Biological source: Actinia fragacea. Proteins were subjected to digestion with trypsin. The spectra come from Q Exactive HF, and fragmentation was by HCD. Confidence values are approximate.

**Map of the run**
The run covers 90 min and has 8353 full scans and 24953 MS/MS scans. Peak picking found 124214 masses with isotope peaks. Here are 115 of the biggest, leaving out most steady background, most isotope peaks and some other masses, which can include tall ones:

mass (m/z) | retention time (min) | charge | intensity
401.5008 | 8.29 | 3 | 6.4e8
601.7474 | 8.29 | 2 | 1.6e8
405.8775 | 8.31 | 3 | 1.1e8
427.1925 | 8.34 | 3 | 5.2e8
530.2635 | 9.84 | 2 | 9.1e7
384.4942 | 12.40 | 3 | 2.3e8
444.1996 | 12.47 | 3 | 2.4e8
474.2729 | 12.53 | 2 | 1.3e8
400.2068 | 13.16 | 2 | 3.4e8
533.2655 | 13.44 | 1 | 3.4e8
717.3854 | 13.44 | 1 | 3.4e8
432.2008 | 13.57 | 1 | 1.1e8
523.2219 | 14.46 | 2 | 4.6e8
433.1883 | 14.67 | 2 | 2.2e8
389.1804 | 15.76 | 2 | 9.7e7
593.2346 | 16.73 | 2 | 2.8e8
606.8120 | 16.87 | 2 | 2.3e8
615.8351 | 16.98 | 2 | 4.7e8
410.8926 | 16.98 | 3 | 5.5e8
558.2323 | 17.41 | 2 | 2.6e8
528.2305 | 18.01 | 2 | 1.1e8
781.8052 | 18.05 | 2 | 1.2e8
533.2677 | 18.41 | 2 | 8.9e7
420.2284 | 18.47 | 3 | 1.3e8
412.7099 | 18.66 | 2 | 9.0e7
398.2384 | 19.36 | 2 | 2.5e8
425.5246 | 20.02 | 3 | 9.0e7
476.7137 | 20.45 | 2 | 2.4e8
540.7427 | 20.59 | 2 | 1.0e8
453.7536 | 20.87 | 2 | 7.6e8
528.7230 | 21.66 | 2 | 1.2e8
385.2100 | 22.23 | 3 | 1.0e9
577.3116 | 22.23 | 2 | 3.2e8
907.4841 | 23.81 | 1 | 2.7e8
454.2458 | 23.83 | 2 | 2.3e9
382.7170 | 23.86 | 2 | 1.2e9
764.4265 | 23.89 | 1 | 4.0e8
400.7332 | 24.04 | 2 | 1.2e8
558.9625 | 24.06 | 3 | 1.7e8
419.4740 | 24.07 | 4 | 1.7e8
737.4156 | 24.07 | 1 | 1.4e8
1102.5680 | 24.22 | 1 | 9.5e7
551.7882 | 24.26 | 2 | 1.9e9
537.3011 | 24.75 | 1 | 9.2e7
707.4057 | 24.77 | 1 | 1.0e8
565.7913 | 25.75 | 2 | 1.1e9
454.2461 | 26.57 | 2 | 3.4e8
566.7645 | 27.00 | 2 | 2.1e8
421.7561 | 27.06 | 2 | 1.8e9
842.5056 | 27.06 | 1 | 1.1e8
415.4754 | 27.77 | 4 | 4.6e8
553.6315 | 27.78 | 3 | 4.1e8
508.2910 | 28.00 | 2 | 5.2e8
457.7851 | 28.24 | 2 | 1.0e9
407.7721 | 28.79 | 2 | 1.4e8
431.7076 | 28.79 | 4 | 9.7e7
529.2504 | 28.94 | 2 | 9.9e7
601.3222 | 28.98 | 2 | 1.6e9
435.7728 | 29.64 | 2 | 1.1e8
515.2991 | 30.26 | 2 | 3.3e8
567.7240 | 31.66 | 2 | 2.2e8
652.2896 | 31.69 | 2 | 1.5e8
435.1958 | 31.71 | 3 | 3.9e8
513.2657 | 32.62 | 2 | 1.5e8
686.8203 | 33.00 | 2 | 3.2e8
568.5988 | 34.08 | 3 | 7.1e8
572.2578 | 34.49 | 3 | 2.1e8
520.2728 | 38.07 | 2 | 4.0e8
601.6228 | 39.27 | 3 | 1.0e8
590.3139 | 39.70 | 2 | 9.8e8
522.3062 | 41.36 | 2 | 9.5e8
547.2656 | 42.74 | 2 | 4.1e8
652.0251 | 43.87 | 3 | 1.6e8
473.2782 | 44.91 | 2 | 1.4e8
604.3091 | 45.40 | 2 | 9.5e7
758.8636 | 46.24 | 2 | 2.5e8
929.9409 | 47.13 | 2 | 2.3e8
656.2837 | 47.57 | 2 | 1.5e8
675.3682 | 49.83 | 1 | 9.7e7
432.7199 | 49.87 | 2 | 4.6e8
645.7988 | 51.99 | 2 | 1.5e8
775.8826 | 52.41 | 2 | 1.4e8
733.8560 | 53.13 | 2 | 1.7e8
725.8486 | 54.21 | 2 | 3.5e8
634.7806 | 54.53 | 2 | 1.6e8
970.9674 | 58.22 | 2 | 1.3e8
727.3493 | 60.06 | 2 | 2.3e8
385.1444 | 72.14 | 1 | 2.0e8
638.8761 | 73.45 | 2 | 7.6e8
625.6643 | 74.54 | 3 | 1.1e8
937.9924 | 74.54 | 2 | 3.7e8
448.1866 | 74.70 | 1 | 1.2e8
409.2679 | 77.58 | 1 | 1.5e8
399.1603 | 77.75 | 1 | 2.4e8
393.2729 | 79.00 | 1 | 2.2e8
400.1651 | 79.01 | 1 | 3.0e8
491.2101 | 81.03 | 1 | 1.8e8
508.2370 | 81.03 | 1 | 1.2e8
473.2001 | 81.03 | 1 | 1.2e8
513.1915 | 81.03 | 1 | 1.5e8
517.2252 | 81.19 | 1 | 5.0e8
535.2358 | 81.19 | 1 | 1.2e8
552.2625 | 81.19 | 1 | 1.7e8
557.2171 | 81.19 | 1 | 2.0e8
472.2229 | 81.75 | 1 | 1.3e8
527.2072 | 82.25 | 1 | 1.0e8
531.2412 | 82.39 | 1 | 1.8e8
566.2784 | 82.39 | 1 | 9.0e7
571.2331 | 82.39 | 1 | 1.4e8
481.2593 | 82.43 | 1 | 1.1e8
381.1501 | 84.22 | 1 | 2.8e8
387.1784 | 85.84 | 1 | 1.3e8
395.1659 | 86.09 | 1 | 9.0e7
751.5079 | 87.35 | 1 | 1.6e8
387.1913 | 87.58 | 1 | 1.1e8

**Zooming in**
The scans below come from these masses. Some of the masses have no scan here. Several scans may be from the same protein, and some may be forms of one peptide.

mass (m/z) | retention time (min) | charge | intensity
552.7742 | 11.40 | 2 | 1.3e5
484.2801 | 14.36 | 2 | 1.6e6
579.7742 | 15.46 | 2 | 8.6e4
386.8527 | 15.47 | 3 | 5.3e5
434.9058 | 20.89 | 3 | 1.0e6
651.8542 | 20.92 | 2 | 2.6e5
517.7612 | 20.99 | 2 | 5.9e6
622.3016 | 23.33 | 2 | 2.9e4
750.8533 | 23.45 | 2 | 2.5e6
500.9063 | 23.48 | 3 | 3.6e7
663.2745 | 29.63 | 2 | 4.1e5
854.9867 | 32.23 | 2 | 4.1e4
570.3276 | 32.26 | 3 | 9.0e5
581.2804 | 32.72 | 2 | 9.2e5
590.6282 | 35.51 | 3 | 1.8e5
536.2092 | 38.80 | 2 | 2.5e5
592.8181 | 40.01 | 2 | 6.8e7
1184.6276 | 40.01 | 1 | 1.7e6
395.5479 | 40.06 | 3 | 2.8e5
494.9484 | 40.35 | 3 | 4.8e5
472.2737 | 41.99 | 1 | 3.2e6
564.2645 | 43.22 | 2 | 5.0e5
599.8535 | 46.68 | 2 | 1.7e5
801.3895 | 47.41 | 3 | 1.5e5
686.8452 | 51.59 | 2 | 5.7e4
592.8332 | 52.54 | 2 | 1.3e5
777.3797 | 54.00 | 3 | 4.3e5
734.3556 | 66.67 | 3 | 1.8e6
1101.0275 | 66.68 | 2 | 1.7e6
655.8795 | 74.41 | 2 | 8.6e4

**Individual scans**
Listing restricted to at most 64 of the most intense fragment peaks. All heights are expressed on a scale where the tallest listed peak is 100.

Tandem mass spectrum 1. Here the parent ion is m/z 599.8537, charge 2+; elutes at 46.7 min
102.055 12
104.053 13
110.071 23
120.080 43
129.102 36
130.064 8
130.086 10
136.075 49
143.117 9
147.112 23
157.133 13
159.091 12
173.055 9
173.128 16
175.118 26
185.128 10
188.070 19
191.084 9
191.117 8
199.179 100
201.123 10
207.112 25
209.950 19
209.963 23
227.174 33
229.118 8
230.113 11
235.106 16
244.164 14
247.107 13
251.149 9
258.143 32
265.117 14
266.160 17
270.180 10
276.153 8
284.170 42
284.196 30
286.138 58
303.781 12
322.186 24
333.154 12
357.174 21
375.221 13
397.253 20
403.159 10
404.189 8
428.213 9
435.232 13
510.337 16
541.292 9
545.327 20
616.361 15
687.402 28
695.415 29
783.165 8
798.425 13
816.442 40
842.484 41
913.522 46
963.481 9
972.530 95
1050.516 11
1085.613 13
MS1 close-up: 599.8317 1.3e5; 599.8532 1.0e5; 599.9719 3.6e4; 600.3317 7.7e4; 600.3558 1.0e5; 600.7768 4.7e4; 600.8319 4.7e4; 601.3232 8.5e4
Fragment matches: 199.18 a_2, 972.53 y_10, 816.44 y_8, 129.10 y_1-H2O, 227.17 b_2, 258.14 y_2-H2O, 284.20 b_3, 687.40 y_7, 147.11 y_1, 545.33 y_5, 616.36 y_6, 1085.61 y_11, 375.22 y_3, 798.43 y_8-H2O, 102.06 imm E, 270.18 int(LGV), 130.09 y_1-NH3, 276.15 y_2
Best hit: ILGVEAAGIVEK (99%)
Source protein: Probable quinone oxidoreductase (LOC116297740, A0A6P8HZU0, Actinia tenebrosa)
Probable second peptide in the scan: DGLAFNAIIHK [z=2] - 173.06 b_2, 284.17 y_2, 286.14 b_3, 357.17 b_4, 397.25 y_3, 510.34 y_4, 695.42 y_6, 842.48 y_7, 913.52 y_8

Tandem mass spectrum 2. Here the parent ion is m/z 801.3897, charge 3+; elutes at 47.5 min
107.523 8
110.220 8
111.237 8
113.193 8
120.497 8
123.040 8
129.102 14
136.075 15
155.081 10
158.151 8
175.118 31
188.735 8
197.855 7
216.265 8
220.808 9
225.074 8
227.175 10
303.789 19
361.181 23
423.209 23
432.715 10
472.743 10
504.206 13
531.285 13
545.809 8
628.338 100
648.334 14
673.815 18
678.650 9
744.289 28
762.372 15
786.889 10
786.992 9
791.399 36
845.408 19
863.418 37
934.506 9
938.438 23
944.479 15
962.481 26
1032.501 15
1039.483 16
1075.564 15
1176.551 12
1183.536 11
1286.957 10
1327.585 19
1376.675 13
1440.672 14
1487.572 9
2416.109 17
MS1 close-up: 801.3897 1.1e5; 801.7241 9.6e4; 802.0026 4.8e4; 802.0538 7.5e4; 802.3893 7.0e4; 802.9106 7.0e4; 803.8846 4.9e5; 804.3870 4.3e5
Fragment matches: 628.34 y_6, 863.42 b_7, 791.40 y_7, 175.12 y_1, 962.48 b_8, 361.18 y_3, 423.21 b_7-H2O^2, 938.44 y_8, 845.41 b_7-H2O, 1327.59 y_13, 1039.48 y_9, 1075.56 b_9, 944.48 b_8-H2O, 136.08 imm Y, 762.37 b_6, 1440.67 y_14, 648.33 b_5, 1376.68 y_14-CH4SO, 531.29 y_5, 1176.55 y_12-CH4SO, 1183.54 y_11, 155.08 int(PG), 472.74 b_8-H2O^2
Best hit: KD[+57.0215]LYANTVLSGGSTM[+15.9949]YPGIADR (40%) or K[+57.0215]DLYANTVLSGGSTM[+15.9949]YPGIADR (30%)
Source protein: Actin, cytoplasmic-like (LOC116301916, A0A6P8IJM9, Actinia tenebrosa), if the peptide is right

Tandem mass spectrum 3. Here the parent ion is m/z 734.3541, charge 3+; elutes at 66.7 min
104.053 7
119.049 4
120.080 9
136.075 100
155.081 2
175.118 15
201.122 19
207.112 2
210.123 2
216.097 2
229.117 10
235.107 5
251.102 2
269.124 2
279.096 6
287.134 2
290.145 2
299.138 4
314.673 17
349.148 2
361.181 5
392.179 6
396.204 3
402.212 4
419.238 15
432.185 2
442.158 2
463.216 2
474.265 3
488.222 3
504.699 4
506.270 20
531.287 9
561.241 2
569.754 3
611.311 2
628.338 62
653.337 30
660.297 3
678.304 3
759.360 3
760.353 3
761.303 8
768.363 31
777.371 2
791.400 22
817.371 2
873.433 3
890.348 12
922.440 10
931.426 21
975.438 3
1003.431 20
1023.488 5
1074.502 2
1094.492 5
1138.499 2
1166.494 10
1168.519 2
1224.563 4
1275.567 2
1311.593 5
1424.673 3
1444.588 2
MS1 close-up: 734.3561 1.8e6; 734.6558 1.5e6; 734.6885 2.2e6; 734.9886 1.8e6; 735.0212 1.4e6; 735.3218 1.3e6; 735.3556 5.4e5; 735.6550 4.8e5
Fragment matches: 136.08 imm Y, 628.34 y_6, 791.40 y_7, 201.12 a_2, 314.67 y_6^2, 175.12 y_1, 922.44 y_8, 229.12 b_2, 531.29 y_5, 104.05 imm M, 392.18 b_3, 235.11 int(YA), 1023.49 y_9, 1311.59 y_13, 361.18 y_3, 1224.56 y_12, 760.35 b_7-NH3, 759.36 b_7-H2O, 678.30 b_6, 396.20 y_7^2, 660.30 b_6-H2O, 873.43 b_8-NH3, 1424.67 y_14, 474.27 y_4, 611.31 y_6-NH3, 155.08 int(PG), 207.11 int(YA-CO), 463.22 b_4, 1074.50 b_11-NH3, 216.10 int(NT), 777.37 b_7, 269.12 int(ANT-H2O), 349.15 int(YAN), 290.15 y_2, 287.13 int(ANT)
Best hit: DLYANTVLSGGSTMYPGIADR (99%)
Source protein: Actin, cytoplasmic-like (LOC116301916, A0A6P8IJM9, Actinia tenebrosa)

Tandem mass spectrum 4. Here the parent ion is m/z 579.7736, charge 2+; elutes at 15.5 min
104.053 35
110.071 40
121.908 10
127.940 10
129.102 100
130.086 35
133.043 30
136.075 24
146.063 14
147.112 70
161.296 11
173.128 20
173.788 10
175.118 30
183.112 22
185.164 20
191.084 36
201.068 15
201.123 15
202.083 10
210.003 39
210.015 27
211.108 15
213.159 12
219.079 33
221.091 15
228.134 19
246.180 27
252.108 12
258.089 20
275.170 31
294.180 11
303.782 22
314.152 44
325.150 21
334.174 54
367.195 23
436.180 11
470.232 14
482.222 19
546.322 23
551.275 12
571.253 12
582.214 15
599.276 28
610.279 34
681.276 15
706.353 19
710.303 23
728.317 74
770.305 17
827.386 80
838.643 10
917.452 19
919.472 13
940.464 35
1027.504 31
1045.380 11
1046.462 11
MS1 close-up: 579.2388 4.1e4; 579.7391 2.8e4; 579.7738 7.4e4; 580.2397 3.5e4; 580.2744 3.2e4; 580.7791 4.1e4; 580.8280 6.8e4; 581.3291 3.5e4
Fragment matches: 129.10 y_1-H2O, 827.39 y_7, 728.32 y_6, 147.11 y_1, 314.15 b_3-H2O, 110.07 imm H, 191.08 a_2, 940.46 y_8, 130.09 y_1-NH3, 104.05 imm M, 219.08 b_2, 1027.50 y_9, 599.28 y_5, 710.30 y_6-H2O, 183.11 int(SL-H2O), 185.16 int(LV-CO), 173.13 int(SL-CO), 201.12 int(SL), 201.07 b_2-H2O, 470.23 y_4, 213.16 int(LV)
Best hit: MSLVEEGHEK (99%)
Source protein: Alpha-1,4 glucan phosphorylase (LOC116296092, A0A6P8HU41, Actinia tenebrosa)

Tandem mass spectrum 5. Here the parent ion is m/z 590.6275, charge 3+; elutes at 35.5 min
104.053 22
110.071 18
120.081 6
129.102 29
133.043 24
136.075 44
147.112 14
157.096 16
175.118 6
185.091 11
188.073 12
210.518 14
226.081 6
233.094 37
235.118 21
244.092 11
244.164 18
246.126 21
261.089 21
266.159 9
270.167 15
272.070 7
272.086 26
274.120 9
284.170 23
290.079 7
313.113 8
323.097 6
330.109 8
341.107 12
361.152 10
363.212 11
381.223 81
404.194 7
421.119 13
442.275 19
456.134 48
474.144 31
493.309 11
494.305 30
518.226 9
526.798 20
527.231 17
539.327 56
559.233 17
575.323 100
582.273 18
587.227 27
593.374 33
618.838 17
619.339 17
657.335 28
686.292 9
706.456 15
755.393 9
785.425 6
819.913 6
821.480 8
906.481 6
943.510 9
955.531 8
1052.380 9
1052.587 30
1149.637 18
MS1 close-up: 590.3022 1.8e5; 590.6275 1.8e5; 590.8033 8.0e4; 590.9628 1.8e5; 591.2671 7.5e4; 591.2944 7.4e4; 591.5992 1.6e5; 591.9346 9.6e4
Fragment matches: 575.32 y_11^2, 233.09 a_2, 1052.59 y_10, 129.10 y_1-H2O, 657.34 y_6, 133.04 imm C(cam), 104.05 imm M, 261.09 b_2, 526.80 y_10^2, 1149.64 y_11, 244.16 y_2, 619.34 y_12^2+i, 618.84 y_12^2, 147.11 y_1, 421.12 b_3, 493.31 int(PPGIK), 361.15 int(C[+57.0215]LS), 755.39 y_14^2, 955.53 y_9, 404.19 y_3, 785.43 y_7, 819.91 y_15^2
Best hit: MEC[+57.0215]LSPPGIKPGVC[+57.0215]PK (99%)
Source protein: Neurogenic locus notch homolog protein 1-like isoform X1 (LOC116305499, A0A6P8IW82, Actinia tenebrosa)

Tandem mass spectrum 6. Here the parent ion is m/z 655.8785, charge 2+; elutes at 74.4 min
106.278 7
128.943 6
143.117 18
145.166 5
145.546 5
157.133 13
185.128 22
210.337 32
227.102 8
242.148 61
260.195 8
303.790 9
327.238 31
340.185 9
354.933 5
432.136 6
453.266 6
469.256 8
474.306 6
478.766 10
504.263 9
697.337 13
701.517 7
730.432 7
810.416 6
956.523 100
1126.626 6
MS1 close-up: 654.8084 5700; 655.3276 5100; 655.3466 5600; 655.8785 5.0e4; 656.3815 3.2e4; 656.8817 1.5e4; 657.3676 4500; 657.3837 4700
Fragment matches: 956.52 y_8, 242.15 b_3, 185.13 b_2, 157.13 a_2, 697.34 int(PELLED), 478.77 y_8^2, 340.19 int(IPE), 504.26 y_4, 260.20 y_2, 227.10 int(PE), 730.43 y_6, 1126.63 y_10, 453.27 int(IPEL)
Best hit: LAGIPELLEDLK (99%)
Source protein: Ankyrin repeat domain-containing protein 13D-like (LOC116297790, A0A6P8IB23, Actinia tenebrosa)

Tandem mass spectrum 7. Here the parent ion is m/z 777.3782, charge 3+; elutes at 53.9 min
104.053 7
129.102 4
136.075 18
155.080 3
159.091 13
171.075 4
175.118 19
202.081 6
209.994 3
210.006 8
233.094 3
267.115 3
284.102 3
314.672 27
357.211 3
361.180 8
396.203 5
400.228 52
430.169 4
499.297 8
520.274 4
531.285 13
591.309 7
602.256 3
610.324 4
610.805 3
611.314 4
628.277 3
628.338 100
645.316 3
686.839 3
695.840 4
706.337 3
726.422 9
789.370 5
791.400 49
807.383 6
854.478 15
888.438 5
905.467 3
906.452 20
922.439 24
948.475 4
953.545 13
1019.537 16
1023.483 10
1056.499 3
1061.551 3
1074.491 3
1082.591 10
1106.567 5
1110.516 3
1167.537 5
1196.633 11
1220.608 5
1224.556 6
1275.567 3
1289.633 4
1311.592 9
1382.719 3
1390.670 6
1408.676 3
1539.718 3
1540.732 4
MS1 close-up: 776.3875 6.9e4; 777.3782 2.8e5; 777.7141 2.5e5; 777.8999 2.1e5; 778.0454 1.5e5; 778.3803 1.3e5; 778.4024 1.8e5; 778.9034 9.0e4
Against scan 3, this peptide measures about 129.07 Da heavier. The peaks in common include scan 3's y_6, y_6^2, y_7, y_7^2, y_8, y_9, y_12 and y_13. Shifted by that mass: that scan's b_6 to 807.38 (b_7 here), b_7 to 906.45 (b_8 here).
Fragment matches: 628.34 y_6, 791.40 y_7, 314.67 y_6^2, 922.44 y_8, 906.45 b_8, 175.12 y_1, 136.08 imm Y, 1019.54 b_9, 531.29 y_5, 1023.48 y_9, 1311.59 y_13, 361.18 y_3, 104.05 imm M, 591.31 b_5, 1224.56 y_12, 202.08 int(SGG), 807.38 b_7, 1390.67 b_14-H2O, 1220.61 b_12, 1106.57 b_10, 789.37 b_7-H2O, 888.44 b_8-H2O, 396.20 y_7^2, 1167.54 y_11, 1289.63 b_13-H2O, 611.31 y_6-NH3, 520.27 b_4, 610.32 y_6-H2O, 695.84 b_14-H2O^2, 1540.73 b_15+i, 1110.52 y_10, 233.09 int(TM), 1408.68 b_14, 645.32 b_13-H2O^2, 1539.72 b_15, 706.34 b_6, 357.21 b_3, 610.81 b_12^2, 155.08 int(PG)
Best hit: KDLYAN[+0.9840]TVLSGGSTMYPGIADR (99%)
Source protein: Actin, cytoplasmic-like (LOC116301916, A0A6P8IJM9, Actinia tenebrosa)

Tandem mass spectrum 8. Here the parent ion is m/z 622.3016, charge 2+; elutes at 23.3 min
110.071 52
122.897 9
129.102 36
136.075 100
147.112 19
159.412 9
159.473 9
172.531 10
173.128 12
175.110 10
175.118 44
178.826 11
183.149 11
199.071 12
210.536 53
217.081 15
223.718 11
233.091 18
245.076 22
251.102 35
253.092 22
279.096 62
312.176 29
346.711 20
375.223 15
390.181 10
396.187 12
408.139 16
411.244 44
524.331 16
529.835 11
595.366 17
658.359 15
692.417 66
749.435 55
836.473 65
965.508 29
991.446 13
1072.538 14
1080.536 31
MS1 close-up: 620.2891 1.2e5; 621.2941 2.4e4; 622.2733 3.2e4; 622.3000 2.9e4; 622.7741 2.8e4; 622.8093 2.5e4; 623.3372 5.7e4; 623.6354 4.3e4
Fragment matches: 136.08 imm Y, 692.42 y_6, 836.47 y_8, 279.10 b_2, 749.44 y_7, 110.07 imm H, 411.24 y_3, 175.12 y_1, 251.10 a_2, 1080.54 y_10, 965.51 y_9, 312.18 y_2, 245.08 int(DE), 346.71 y_6^2, 595.37 y_5, 408.14 b_3, 524.33 y_4, 217.08 int(ES), 375.22 y_7^2, 199.07 int(ES-H2O)
Best hit: YDESGPAIVHR (99%)
Source protein: a variant or close relative of Actin, cytoplasmic-like (LOC116301916, A0A6P8IJM9, Actinia tenebrosa)

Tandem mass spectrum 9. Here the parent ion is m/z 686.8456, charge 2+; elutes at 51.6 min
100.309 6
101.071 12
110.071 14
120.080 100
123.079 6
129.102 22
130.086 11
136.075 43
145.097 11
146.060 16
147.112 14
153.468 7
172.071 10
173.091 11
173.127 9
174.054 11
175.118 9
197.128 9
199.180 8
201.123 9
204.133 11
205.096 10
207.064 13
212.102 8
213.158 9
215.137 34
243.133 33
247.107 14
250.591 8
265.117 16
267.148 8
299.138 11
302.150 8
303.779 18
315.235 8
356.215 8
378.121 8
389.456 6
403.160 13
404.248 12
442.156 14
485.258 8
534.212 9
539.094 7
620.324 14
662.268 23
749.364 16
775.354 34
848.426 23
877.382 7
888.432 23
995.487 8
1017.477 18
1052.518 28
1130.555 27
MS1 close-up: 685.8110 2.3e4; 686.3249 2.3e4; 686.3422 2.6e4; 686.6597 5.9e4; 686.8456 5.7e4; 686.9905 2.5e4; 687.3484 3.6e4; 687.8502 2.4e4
Fragment matches: 215.14 a_2, 775.35 y_6, 243.13 b_2, 1052.52 b_9-NH3, 1130.56 y_9, 662.27 y_5, 888.43 y_7, 1017.48 y_8, 101.07 imm Q, 175.12 y_1, 534.21 y_4, 356.22 b_3, 485.26 b_4
Best hit: EIIELIQDDER (95%)
Source protein: Clathrin interactor 1-like isoform X1 (LOC116292210, A0A6P8HFZ9, Actinia tenebrosa)
Probable second peptide in the scan: ATFGFVETDSIGK [z=2] - 147.11 y_1, 173.09 b_2, 204.13 y_2, 404.25 y_4, 620.32 y_6, 749.36 y_7, 848.43 y_8

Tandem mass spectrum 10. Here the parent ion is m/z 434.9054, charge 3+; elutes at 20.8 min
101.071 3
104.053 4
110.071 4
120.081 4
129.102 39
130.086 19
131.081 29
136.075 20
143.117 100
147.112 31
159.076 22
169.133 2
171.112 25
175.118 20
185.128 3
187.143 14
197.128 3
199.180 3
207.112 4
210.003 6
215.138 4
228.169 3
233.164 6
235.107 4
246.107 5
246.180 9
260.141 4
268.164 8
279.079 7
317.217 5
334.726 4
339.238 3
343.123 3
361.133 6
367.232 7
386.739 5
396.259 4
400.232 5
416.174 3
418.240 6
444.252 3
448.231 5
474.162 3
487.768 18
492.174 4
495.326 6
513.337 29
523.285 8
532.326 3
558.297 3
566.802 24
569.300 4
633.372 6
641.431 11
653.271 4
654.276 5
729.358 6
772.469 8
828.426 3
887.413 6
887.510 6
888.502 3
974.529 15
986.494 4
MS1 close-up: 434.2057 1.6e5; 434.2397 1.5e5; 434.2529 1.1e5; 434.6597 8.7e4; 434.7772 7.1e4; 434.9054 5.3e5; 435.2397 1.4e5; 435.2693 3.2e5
Fragment matches: 143.12 a_2, 129.10 y_1-H2O, 147.11 y_1, 513.34 y_5, 131.08 int(SA-CO), 171.11 b_2, 566.80 y_11^2, 159.08 int(SA), 130.09 y_1-NH3, 487.77 y_9^2, 974.53 y_9, 641.43 y_6, 246.18 y_2, 268.16 int(PVA), 523.29 y_10^2, 772.47 y_7, 367.23 int(PVAV), 361.13 int(SASD), 317.22 y_3, 386.74 y_7^2, 246.11 int(SAS), 396.26 int(KPVA), 986.49 b_10, 260.14 int(MK), 104.05 imm M, 228.17 y_2-H2O, 444.25 y_8^2, 197.13 int(PV), 169.13 int(PV-CO)
Best hit: AVSASDMKPVAVK (99%)
Source protein: Alpha-1,4 glucan phosphorylase (LOC116296092, A0A6P8HU41, Actinia tenebrosa)

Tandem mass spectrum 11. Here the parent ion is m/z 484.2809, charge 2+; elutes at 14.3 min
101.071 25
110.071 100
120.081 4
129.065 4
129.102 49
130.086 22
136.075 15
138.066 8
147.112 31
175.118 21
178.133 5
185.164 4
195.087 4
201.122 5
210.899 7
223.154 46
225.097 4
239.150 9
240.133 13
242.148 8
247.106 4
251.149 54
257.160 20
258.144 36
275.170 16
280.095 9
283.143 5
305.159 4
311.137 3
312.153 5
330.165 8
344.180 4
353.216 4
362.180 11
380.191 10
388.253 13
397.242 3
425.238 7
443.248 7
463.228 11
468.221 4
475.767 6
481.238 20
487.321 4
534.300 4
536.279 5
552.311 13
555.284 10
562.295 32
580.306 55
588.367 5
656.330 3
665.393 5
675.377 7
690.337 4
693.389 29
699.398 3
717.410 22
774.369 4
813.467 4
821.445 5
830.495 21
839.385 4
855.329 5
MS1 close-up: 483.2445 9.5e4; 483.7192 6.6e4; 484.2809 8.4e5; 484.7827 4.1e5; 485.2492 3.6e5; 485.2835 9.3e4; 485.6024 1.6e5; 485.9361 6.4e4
Fragment matches: 110.07 imm H, 580.31 b_5, 251.15 b_2, 129.10 y_1-H2O, 223.15 a_2, 258.14 y_2-NH3, 562.30 b_5-H2O, 147.11 y_1, 693.39 b_6, 101.07 imm Q, 130.09 y_1-NH3, 717.41 y_6, 830.50 y_7, 481.24 b_4, 257.16 y_2-H2O, 275.17 y_2, 552.31 a_5, 388.25 y_3, 463.23 b_4-H2O, 362.18 b_3-H2O, 380.19 b_3, 330.17 int(ETV), 242.15 int(IQ), 675.38 b_6-H2O, 443.25 int(LETV), 475.77 precursor-NH3^2, 588.37 y_5, 312.15 int(ETV-H2O), 665.39 a_6, 821.45 b_7, 201.12 int(TV), 813.47 y_7-NH3, 344.18 int(LET), 487.32 y_4, 699.40 y_6-H2O
Best hit: HLETVIQK (99%)
Source protein: Alpha-1,4 glucan phosphorylase (LOC116296092, A0A6P8HU41, Actinia tenebrosa)

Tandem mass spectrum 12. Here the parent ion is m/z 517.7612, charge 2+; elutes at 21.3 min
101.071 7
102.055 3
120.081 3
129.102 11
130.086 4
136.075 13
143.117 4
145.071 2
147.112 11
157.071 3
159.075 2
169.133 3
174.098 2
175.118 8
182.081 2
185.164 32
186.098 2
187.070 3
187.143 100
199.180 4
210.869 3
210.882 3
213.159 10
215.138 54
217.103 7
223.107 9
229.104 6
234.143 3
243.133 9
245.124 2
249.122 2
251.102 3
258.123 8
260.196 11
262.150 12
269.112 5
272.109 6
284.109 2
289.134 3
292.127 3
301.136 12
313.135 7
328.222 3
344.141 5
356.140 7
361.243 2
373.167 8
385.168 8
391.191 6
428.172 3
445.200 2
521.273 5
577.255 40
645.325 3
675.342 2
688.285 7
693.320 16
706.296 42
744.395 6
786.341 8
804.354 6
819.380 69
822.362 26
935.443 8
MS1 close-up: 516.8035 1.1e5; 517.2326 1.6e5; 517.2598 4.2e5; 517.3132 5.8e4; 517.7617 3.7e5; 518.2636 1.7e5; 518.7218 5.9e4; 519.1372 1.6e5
Fragment matches: 185.16 a_2, 822.36 y_7, 693.32 y_6, 129.10 y_1-H2O, 147.11 y_1, 260.20 y_2, 213.16 b_2, 935.44 y_8, 804.35 y_7-H2O, 521.27 y_4, 130.09 y_1-NH3, 102.06 imm E, 361.24 y_3
Best hit: VLEGDC[+57.0215]TLK (98%)
Source protein: threonine--tRNA ligase (LOC116290783, A0A6P8HM74, Actinia tenebrosa)
Probable second peptide in the scan: TLLEGEESR [z=2] - 175.12 y_1, 215.14 b_2, 262.15 y_2, 328.22 b_3, 391.19 y_3, 577.26 y_5, 706.30 y_6, 819.38 y_7

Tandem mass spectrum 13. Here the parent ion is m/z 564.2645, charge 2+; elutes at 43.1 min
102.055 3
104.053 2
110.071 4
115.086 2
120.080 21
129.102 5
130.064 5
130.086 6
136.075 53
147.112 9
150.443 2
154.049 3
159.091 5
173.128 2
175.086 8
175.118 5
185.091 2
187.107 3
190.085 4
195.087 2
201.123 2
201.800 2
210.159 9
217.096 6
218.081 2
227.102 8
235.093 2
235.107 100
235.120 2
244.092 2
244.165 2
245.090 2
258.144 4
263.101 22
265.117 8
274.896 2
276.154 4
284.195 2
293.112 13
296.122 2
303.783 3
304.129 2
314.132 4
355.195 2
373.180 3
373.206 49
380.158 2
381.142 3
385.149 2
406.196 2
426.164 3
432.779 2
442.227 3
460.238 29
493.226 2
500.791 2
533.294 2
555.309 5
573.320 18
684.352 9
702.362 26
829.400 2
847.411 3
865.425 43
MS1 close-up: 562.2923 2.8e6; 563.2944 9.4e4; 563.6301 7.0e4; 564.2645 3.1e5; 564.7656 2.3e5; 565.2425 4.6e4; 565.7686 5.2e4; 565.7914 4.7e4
Fragment matches: 235.11 a_2, 136.08 imm Y, 373.21 y_3, 865.43 y_7, 460.24 y_4, 702.36 y_6, 263.10 b_2, 120.08 imm F, 573.32 y_5, 293.11 int(YE), 147.11 y_1, 684.35 y_6-H2O, 265.12 int(YE-CO), 227.10 int(PE), 130.09 y_1-NH3, 555.31 y_5-H2O, 129.10 y_1-H2O, 258.14 y_2-H2O, 276.15 y_2, 314.13 int(SPE), 847.41 y_7-H2O, 442.23 y_4-H2O, 426.16 b_3, 102.06 imm E, 173.13 int(LS-CO), 245.09 b_2-H2O, 355.20 y_3-H2O, 201.12 int(LS), 296.12 int(SPE-H2O), 185.09 int(SP), 493.23 int(YELS), 406.20 int(YEL)
Best hit: DFYELSPEK (99%)
Source protein: Alpha-1,4 glucan phosphorylase (LOC116296092, A0A6P8HU41, Actinia tenebrosa)

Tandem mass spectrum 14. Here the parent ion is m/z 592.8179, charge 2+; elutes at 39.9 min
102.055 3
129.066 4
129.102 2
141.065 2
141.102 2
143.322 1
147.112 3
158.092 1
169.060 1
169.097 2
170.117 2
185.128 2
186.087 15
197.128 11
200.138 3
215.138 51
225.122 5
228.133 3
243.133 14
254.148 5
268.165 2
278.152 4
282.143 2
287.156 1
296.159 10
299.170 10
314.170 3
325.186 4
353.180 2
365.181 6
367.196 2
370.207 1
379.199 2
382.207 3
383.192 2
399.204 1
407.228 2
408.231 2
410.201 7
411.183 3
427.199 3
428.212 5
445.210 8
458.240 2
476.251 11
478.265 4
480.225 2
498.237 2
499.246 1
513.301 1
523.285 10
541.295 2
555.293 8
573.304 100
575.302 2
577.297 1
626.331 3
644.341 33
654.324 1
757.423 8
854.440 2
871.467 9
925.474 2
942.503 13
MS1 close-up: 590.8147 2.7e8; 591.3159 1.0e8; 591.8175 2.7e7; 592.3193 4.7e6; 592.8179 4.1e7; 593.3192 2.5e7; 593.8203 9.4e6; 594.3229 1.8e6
Fragment matches: 573.30 y_5, 215.14 a_2, 644.34 y_6, 186.09 int(AN), 243.13 b_2, 942.50 y_9, 476.25 y_4, 299.17 int(IAN), 296.16 b_3-H2O, 523.29 b_5-H2O, 871.47 y_8, 555.29 y_5-H2O, 757.42 y_7, 410.20 b_4-H2O, 225.12 b_2-H2O, 428.21 b_4, 278.15 y_2, 411.18 b_4-NH3, 427.20 int(PPTM), 626.33 y_6-H2O, 228.13 int(NL), 147.11 y_1, 200.14 int(NL-CO), 102.06 a_1, 314.17 b_3, 541.30 b_5, 379.20 y_3, 169.10 int(AP), 925.47 y_9-NH3, 458.24 y_4-H2O, 141.10 int(AP-CO), 129.10 y_1-H2O, 854.44 y_8-NH3, 185.13 int(IA), 367.20 int(APPT), 158.09 int(AN-CO), 370.21 y_7-H2O^2, 287.16 y_5^2, 513.30 a_5
Best hit: EIANLAPPTMK (99%)
Source protein: Actin, cytoplasmic-like (LOC116301916, A0A6P8IJM9, Actinia tenebrosa)

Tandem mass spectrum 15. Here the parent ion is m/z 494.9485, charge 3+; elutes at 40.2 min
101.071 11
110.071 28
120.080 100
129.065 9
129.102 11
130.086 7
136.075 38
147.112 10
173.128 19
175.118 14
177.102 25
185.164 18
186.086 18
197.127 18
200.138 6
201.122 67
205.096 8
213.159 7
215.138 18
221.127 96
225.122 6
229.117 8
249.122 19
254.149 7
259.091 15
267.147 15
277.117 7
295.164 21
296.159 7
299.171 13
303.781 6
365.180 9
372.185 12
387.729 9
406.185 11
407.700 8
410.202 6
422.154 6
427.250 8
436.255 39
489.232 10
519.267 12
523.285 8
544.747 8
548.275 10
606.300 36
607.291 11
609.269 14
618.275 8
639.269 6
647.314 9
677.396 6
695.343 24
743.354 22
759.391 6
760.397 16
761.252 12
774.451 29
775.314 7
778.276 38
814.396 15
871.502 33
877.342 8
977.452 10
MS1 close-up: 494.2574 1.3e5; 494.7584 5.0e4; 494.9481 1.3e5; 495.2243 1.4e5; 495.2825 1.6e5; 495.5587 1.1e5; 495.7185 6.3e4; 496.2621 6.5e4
Fragment matches: 436.26 y_7^2, 871.50 y_7, 774.45 y_6, 215.14 a_2, 129.10 y_1-H2O, 147.11 y_1, 387.73 y_6^2, 523.29 b_5-H2O, 427.25 y_7-H2O^2, 296.16 b_3-H2O, 130.09 y_1-NH3, 677.40 y_5, 410.20 b_4-H2O, 225.12 b_2-H2O
Best hit: EIANLAPPTMK[+57.0215]IK (30%) or EIANLAPPTM[+57.0215]KIK (5%)
Source protein: Actin, cytoplasmic-like (LOC116301916, A0A6P8IJM9, Actinia tenebrosa), if the peptide is right

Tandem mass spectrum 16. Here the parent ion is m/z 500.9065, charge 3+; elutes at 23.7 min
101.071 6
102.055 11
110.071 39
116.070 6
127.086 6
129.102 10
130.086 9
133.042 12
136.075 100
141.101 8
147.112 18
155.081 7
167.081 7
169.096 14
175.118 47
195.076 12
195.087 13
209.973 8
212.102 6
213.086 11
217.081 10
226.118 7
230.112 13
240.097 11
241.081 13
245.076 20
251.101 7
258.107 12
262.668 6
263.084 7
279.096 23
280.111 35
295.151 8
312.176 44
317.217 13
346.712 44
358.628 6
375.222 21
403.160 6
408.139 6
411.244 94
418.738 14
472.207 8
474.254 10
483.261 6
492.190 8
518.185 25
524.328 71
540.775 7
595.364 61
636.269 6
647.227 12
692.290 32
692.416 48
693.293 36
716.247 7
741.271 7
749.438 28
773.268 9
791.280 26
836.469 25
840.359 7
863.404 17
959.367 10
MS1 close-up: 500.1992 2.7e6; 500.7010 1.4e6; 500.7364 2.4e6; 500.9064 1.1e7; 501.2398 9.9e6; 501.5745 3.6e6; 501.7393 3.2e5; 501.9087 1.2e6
Relative to scan 8, the neutral mass is about 257.11 Da heavier. The peaks in common include scan 8's y_3, y_4, y_5, y_6, y_6^2, y_7, y_7^2 and y_8.
Fragment matches: 136.08 imm Y, 411.24 y_3, 524.33 y_4, 595.36 y_5, 692.42 y_6, 175.12 y_1, 346.71 y_6^2, 312.18 y_2, 110.07 imm H, 749.44 y_7, 791.28 b_7-H2O, 518.19 b_4-H2O, 836.47 y_8, 279.10 int(YD), 375.22 y_7^2, 245.08 int(DE), 169.10 int(PA), 418.74 y_8^2, 241.08 b_2-NH3, 230.11 a_2, 647.23 b_5-H2O, 258.11 b_2, 102.06 imm E, 240.10 b_2-H2O, 474.25 y_9-H2O^2, 959.37 b_9-H2O, 217.08 int(ES), 141.10 int(PA-CO), 295.15 y_2-NH3, 540.78 y_10^2, 226.12 int(GPA), 251.10 int(YD-CO), 155.08 int(GP), 101.07 a_1, 262.67 y_4^2, 408.14 int(EYD), 127.09 int(GP-CO), 403.16 b_3-H2O, 483.26 y_9^2
Best hit: QEYDESGPAIVHR (99%)
Source protein: a variant or close relative of Actin, cytoplasmic-like (LOC116301916, A0A6P8IJM9, Actinia tenebrosa)

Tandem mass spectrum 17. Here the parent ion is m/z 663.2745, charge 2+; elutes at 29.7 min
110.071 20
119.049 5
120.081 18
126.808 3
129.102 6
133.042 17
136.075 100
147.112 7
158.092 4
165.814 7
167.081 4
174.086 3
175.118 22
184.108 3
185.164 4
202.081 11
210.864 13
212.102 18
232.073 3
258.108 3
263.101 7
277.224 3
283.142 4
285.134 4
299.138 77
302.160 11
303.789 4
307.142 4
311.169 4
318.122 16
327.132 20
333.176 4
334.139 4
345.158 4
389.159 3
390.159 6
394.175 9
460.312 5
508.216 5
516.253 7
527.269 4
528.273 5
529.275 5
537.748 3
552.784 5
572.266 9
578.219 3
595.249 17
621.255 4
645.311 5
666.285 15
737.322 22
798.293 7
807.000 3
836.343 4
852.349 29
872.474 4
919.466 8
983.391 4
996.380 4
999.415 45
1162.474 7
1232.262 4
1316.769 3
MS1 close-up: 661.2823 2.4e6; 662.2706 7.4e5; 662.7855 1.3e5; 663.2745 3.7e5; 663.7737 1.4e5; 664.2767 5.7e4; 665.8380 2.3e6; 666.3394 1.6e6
Fragment matches: 136.08 imm Y, 299.14 a_2, 999.42 y_9, 852.35 y_8, 737.32 y_7, 327.13 b_2, 120.08 imm F, 595.25 y_5, 133.04 imm C(cam), 666.29 y_6, 202.08 int(SN), 394.18 y_3, 147.11 y_1, 1162.47 y_10, 263.10 int(FD), 129.10 y_1-H2O, 508.22 y_4, 307.14 y_2, 334.14 int(FDA), 258.11 int(DAA), 578.22 y_5-NH3, 174.09 int(SN-CO)
Best hit: YYFDAASNSC[+57.0215]K (99%)
Source protein: Neurogenic locus notch homolog protein 1-like isoform X1 (LOC116305499, A0A6P8IW82, Actinia tenebrosa)

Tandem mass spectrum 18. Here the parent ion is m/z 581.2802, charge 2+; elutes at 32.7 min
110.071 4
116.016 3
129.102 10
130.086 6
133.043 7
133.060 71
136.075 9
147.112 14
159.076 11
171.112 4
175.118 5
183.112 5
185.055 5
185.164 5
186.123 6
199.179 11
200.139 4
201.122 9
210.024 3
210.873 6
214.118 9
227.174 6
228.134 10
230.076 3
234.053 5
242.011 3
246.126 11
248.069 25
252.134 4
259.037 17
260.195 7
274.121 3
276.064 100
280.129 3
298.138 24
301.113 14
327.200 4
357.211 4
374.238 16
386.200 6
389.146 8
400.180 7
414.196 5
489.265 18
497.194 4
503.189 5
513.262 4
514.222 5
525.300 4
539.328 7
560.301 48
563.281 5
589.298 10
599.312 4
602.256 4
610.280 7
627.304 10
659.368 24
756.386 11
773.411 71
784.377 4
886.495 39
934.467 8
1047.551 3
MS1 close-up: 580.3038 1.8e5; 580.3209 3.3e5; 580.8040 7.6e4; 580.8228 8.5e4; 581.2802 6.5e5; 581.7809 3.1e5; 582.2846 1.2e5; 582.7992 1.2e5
Fragment matches: 276.06 b_2, 773.41 y_7, 560.30 y_5, 886.50 y_8, 248.07 a_2, 659.37 y_6, 489.27 y_4, 374.24 y_3, 147.11 y_1, 301.11 int(ADN), 756.39 y_7-NH3, 246.13 int(C[+57.0215]I-CO), 228.13 int(IN), 129.10 y_1-H2O, 214.12 int(NV), 389.15 b_3, 260.20 y_2, 400.18 int(NVAD), 133.04 imm C(cam), 186.12 int(NV-CO), 130.09 y_1-NH3, 414.20 int(ADNI), 503.19 b_4, 200.14 int(IN-CO), 171.11 int(VA), 602.26 b_5, 357.21 y_3-NH3, 327.20 int(INV), 230.08 int(DN), 274.12 int(C[+57.0215]I)
Best hit: DC[+57.0215]INVADNIK (99%)
Source protein: Neurogenic locus notch homolog protein 1-like isoform X1 (LOC116305499, A0A6P8IW82, Actinia tenebrosa)

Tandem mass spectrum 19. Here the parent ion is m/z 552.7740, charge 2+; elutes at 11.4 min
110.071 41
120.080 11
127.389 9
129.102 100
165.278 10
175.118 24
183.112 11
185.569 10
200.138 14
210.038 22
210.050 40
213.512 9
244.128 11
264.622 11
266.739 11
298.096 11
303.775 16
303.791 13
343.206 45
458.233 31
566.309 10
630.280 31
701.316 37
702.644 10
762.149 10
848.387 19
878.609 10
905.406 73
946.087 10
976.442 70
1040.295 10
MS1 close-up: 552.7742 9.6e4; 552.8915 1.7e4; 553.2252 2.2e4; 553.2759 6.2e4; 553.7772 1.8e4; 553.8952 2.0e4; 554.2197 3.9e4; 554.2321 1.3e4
Fragment matches: 905.41 y_9, 976.44 y_10, 343.21 y_3, 701.32 y_7, 630.28 y_6, 458.23 y_4, 175.12 y_1, 848.39 y_8, 200.14 b_2, 183.11 b_2-NH3, 120.08 imm F
Best hit: KAGFAGDDAPR (99%)
Source protein: Actin, cytoplasmic-like (LOC116301916, A0A6P8IJM9, Actinia tenebrosa)

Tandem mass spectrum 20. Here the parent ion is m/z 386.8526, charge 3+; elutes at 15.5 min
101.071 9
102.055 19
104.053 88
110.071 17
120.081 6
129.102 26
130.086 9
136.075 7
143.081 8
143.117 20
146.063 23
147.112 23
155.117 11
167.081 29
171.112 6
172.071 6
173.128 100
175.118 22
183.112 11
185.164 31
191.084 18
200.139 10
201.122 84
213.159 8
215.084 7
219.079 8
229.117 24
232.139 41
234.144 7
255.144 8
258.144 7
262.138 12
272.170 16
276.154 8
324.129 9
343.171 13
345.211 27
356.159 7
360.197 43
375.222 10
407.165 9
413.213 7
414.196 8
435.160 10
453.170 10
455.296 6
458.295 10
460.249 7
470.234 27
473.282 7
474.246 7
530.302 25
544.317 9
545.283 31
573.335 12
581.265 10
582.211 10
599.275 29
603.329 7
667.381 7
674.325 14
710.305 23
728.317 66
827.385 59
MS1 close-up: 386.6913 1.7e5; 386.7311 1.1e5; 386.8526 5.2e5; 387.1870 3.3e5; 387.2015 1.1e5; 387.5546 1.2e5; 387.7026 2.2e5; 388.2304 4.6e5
The same neutral mass as scan 4, at another charge and at about the same time. The peaks in common include scan 4's b_2, y_1, y_4, y_5, y_6 and y_7.
Fragment matches: 104.05 imm M, 728.32 y_6, 827.39 y_7, 599.28 y_5, 470.23 y_4, 129.10 y_1-H2O, 710.31 y_6-H2O, 147.11 y_1, 102.06 imm E, 191.08 a_2, 110.07 imm H, 343.17 y_9^3, 453.17 int(EEGH), 581.27 y_5-H2O, 130.09 y_1-NH3, 324.13 int(EGH), 414.20 y_7^2, 219.08 b_2, 276.15 y_2, 258.14 y_2-H2O, 413.21 y_3
Best hit: MSLVEEGHEK (99%)
Source protein: Alpha-1,4 glucan phosphorylase (LOC116296092, A0A6P8HU41, Actinia tenebrosa)

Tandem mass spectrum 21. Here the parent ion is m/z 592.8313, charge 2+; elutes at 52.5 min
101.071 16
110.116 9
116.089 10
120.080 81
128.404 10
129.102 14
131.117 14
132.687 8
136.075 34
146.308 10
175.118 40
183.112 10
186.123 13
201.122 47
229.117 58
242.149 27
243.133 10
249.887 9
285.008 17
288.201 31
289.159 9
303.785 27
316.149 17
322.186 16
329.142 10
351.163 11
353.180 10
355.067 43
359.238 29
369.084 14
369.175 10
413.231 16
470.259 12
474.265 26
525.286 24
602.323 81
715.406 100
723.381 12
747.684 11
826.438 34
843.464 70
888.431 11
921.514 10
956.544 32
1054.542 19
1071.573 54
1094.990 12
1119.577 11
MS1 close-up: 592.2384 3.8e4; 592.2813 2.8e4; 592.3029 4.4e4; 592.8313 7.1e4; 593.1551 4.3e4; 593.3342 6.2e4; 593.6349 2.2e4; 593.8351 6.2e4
Fragment matches: 715.41 y_6, 602.32 y_5, 843.46 y_7, 229.12 b_2, 1071.57 y_9, 201.12 a_2, 175.12 y_1, 956.54 y_8, 288.20 y_2, 359.24 y_3, 242.15 int(IQ), 474.27 y_4, 1054.54 y_9-NH3, 101.07 imm Q, 413.23 y_7-H2O^2, 470.26 b_4
Best hit: IDIQIQDALR (99%)
Source protein: threonine--tRNA ligase (LOC116290783, A0A6P8HM74, Actinia tenebrosa)

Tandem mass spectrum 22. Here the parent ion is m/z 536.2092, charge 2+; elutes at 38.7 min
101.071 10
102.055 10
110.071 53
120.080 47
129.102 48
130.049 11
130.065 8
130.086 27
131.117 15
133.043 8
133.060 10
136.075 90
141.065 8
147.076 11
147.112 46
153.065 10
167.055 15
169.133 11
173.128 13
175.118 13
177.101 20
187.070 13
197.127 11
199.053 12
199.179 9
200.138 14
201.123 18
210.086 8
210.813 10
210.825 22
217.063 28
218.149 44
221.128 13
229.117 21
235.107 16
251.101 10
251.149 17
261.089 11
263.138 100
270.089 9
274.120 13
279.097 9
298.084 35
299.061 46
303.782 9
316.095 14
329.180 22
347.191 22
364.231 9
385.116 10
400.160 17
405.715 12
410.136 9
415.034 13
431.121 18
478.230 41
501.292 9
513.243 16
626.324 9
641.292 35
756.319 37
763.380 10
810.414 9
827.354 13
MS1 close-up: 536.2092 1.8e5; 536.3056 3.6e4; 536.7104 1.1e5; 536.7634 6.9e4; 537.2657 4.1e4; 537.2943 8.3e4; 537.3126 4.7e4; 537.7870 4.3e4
Fragment matches: 136.08 imm Y, 129.10 y_1-H2O, 147.11 y_1, 218.15 y_2, 478.23 y_4, 756.32 y_6, 641.29 y_5, 298.08 b_3-H2O, 217.06 a_2, 130.09 y_1-NH3, 347.19 y_3, 329.18 y_3-H2O, 431.12 b_4, 201.12 y_2-NH3, 316.10 b_3, 200.14 y_2-H2O, 827.35 y_7, 102.06 imm E, 410.14 int(DYM)
Best hit: C[+39.9949]TADYMEAK (75%)
Source protein: ZP domain-containing protein-like (LOC116301744, A0A6P8IIX3, Actinia tenebrosa), if the peptide is right

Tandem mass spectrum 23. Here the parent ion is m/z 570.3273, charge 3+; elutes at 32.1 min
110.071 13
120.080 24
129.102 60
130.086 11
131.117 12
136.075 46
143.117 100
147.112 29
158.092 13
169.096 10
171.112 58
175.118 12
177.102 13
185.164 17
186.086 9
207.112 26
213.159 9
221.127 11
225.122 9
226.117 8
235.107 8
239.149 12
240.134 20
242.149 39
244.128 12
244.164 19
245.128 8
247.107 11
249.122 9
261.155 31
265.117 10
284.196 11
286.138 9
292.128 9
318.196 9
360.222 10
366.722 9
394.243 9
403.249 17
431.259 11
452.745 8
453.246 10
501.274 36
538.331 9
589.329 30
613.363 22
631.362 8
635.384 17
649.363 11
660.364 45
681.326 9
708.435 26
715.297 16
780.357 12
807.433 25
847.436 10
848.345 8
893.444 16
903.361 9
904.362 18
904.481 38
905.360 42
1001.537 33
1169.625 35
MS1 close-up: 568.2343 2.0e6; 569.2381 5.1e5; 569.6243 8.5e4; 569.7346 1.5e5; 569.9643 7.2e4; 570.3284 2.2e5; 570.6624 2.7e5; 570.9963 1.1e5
Fragment matches: 143.12 a_2, 129.10 y_1-H2O, 171.11 b_2, 660.36 y_7, 242.15 int(IQ), 904.48 y_9, 501.27 y_10^2, 1169.63 y_12, 1001.54 y_10, 261.16 y_2, 589.33 y_6, 147.11 y_1, 708.44 b_7, 807.43 y_8, 120.08 imm F, 403.25 b_8^2, 185.16 int(VI-CO), 244.13 y_2-NH3, 431.26 y_4, 649.36 y_13^2, 284.20 b_3, 130.09 y_1-NH3, 169.10 int(PA), 360.22 y_3, 394.24 b_4-H2O, 213.16 int(VI), 452.75 y_9^2, 245.13 int(PF)
Best hit: AVIQKPAPPFAGTAVNK (99%)
Source protein: thioredoxin-dependent peroxiredoxin (LOC116290923, A0A6P8HMN3, Actinia tenebrosa)

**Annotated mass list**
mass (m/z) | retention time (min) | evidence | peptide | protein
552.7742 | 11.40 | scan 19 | KAGFAGDDAPR | Actin, cytoplasmic-like (A0A6P8IJM9)
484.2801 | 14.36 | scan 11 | HLETVIQK | Alpha-1,4 glucan phosphorylase (A0A6P8HU41)
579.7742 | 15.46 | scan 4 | MSLVEEGHEK | Alpha-1,4 glucan phosphorylase (A0A6P8HU41)
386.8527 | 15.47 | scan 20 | MSLVEEGHEK | Alpha-1,4 glucan phosphorylase (A0A6P8HU41)
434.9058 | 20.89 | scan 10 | AVSASDMKPVAVK | Alpha-1,4 glucan phosphorylase (A0A6P8HU41)
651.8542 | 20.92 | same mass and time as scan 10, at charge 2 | AVSASDMKPVAVK | Alpha-1,4 glucan phosphorylase (A0A6P8HU41)
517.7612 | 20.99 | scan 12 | VLEGDC[+57.0215]TLK | threonine--tRNA ligase (A0A6P8HM74)
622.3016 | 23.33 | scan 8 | YDESGPAIVHR | a variant or close relative of Actin, cytoplasmic-like (A0A6P8IJM9)
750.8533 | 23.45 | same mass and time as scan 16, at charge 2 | QEYDESGPAIVHR | a variant or close relative of Actin, cytoplasmic-like (A0A6P8IJM9)
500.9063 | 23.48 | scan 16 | QEYDESGPAIVHR | a variant or close relative of Actin, cytoplasmic-like (A0A6P8IJM9)
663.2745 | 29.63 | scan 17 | YYFDAASNSC[+57.0215]K | Neurogenic locus notch homolog protein 1-like isoform X1 (A0A6P8IW82)
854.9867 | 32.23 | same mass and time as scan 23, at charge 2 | AVIQKPAPPFAGTAVNK | thioredoxin-dependent peroxiredoxin (A0A6P8HMN3)
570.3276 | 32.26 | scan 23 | AVIQKPAPPFAGTAVNK | thioredoxin-dependent peroxiredoxin (A0A6P8HMN3)
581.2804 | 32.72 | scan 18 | DC[+57.0215]INVADNIK | Neurogenic locus notch homolog protein 1-like isoform X1 (A0A6P8IW82)
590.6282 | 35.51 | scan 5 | MEC[+57.0215]LSPPGIKPGVC[+57.0215]PK | Neurogenic locus notch homolog protein 1-like isoform X1 (A0A6P8IW82)
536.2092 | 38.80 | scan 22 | C[+39.9949]TADYMEAK (uncertain) | ZP domain-containing protein-like (A0A6P8IIX3), if the peptide is right
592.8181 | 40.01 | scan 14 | EIANLAPPTMK | Actin, cytoplasmic-like (A0A6P8IJM9)
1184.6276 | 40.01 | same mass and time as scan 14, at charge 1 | EIANLAPPTMK | Actin, cytoplasmic-like (A0A6P8IJM9)
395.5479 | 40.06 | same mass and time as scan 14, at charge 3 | EIANLAPPTMK | Actin, cytoplasmic-like (A0A6P8IJM9)
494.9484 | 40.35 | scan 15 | EIANLAPPTMK[+57.0215]IK (only a guess) | Actin, cytoplasmic-like (A0A6P8IJM9), if the peptide is right
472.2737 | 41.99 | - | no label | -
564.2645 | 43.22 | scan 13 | DFYELSPEK | Alpha-1,4 glucan phosphorylase (A0A6P8HU41)
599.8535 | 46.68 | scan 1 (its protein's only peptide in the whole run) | ILGVEAAGIVEK | Probable quinone oxidoreductase (A0A6P8HZU0) (rests on one peptide)
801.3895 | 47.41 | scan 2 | KD[+57.0215]LYANTVLSGGSTM[+15.9949]YPGIADR (only a guess) | Actin, cytoplasmic-like (A0A6P8IJM9), if the peptide is right
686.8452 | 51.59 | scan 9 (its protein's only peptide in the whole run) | EIIELIQDDER | Clathrin interactor 1-like isoform X1 (A0A6P8HFZ9) (rests on one peptide)
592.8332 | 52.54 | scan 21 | IDIQIQDALR | threonine--tRNA ligase (A0A6P8HM74)
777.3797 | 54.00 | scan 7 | KDLYAN[+0.9840]TVLSGGSTMYPGIADR | Actin, cytoplasmic-like (A0A6P8IJM9)
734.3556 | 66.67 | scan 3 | DLYANTVLSGGSTMYPGIADR | Actin, cytoplasmic-like (A0A6P8IJM9)
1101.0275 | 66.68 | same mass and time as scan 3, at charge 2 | DLYANTVLSGGSTMYPGIADR | Actin, cytoplasmic-like (A0A6P8IJM9)
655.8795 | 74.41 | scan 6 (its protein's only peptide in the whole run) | LAGIPELLEDLK | Ankyrin repeat domain-containing protein 13D-like (A0A6P8IB23) (rests on one peptide)

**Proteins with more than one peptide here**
- Scans 3, 7, 8, 14, 16 and 19: 6 peptides of Actin, cytoplasmic-like (LOC116301916, A0A6P8IJM9, Actinia tenebrosa) or of its close relatives. Scans 2 and 15 may belong here too.
- Scans 4, 10, 11, 13 and 20: 4 peptides of Alpha-1,4 glucan phosphorylase (LOC116296092, A0A6P8HU41, Actinia tenebrosa). These scans cover residues 414-421, 432-441, 474-482 and 833-845 of its 845 residues.
- Scans 5, 17 and 18: 3 peptides of Neurogenic locus notch homolog protein 1-like isoform X1 (LOC116305499, A0A6P8IW82, Actinia tenebrosa). These scans cover residues 446-456, 702-717 and 1809-1818 of its 2347 residues.
- Scans 12 and 21: 2 peptides of threonine--tRNA ligase (LOC116290783, A0A6P8HM74, Actinia tenebrosa). These scans cover residues 160-168 and 572-581 of its 751 residues.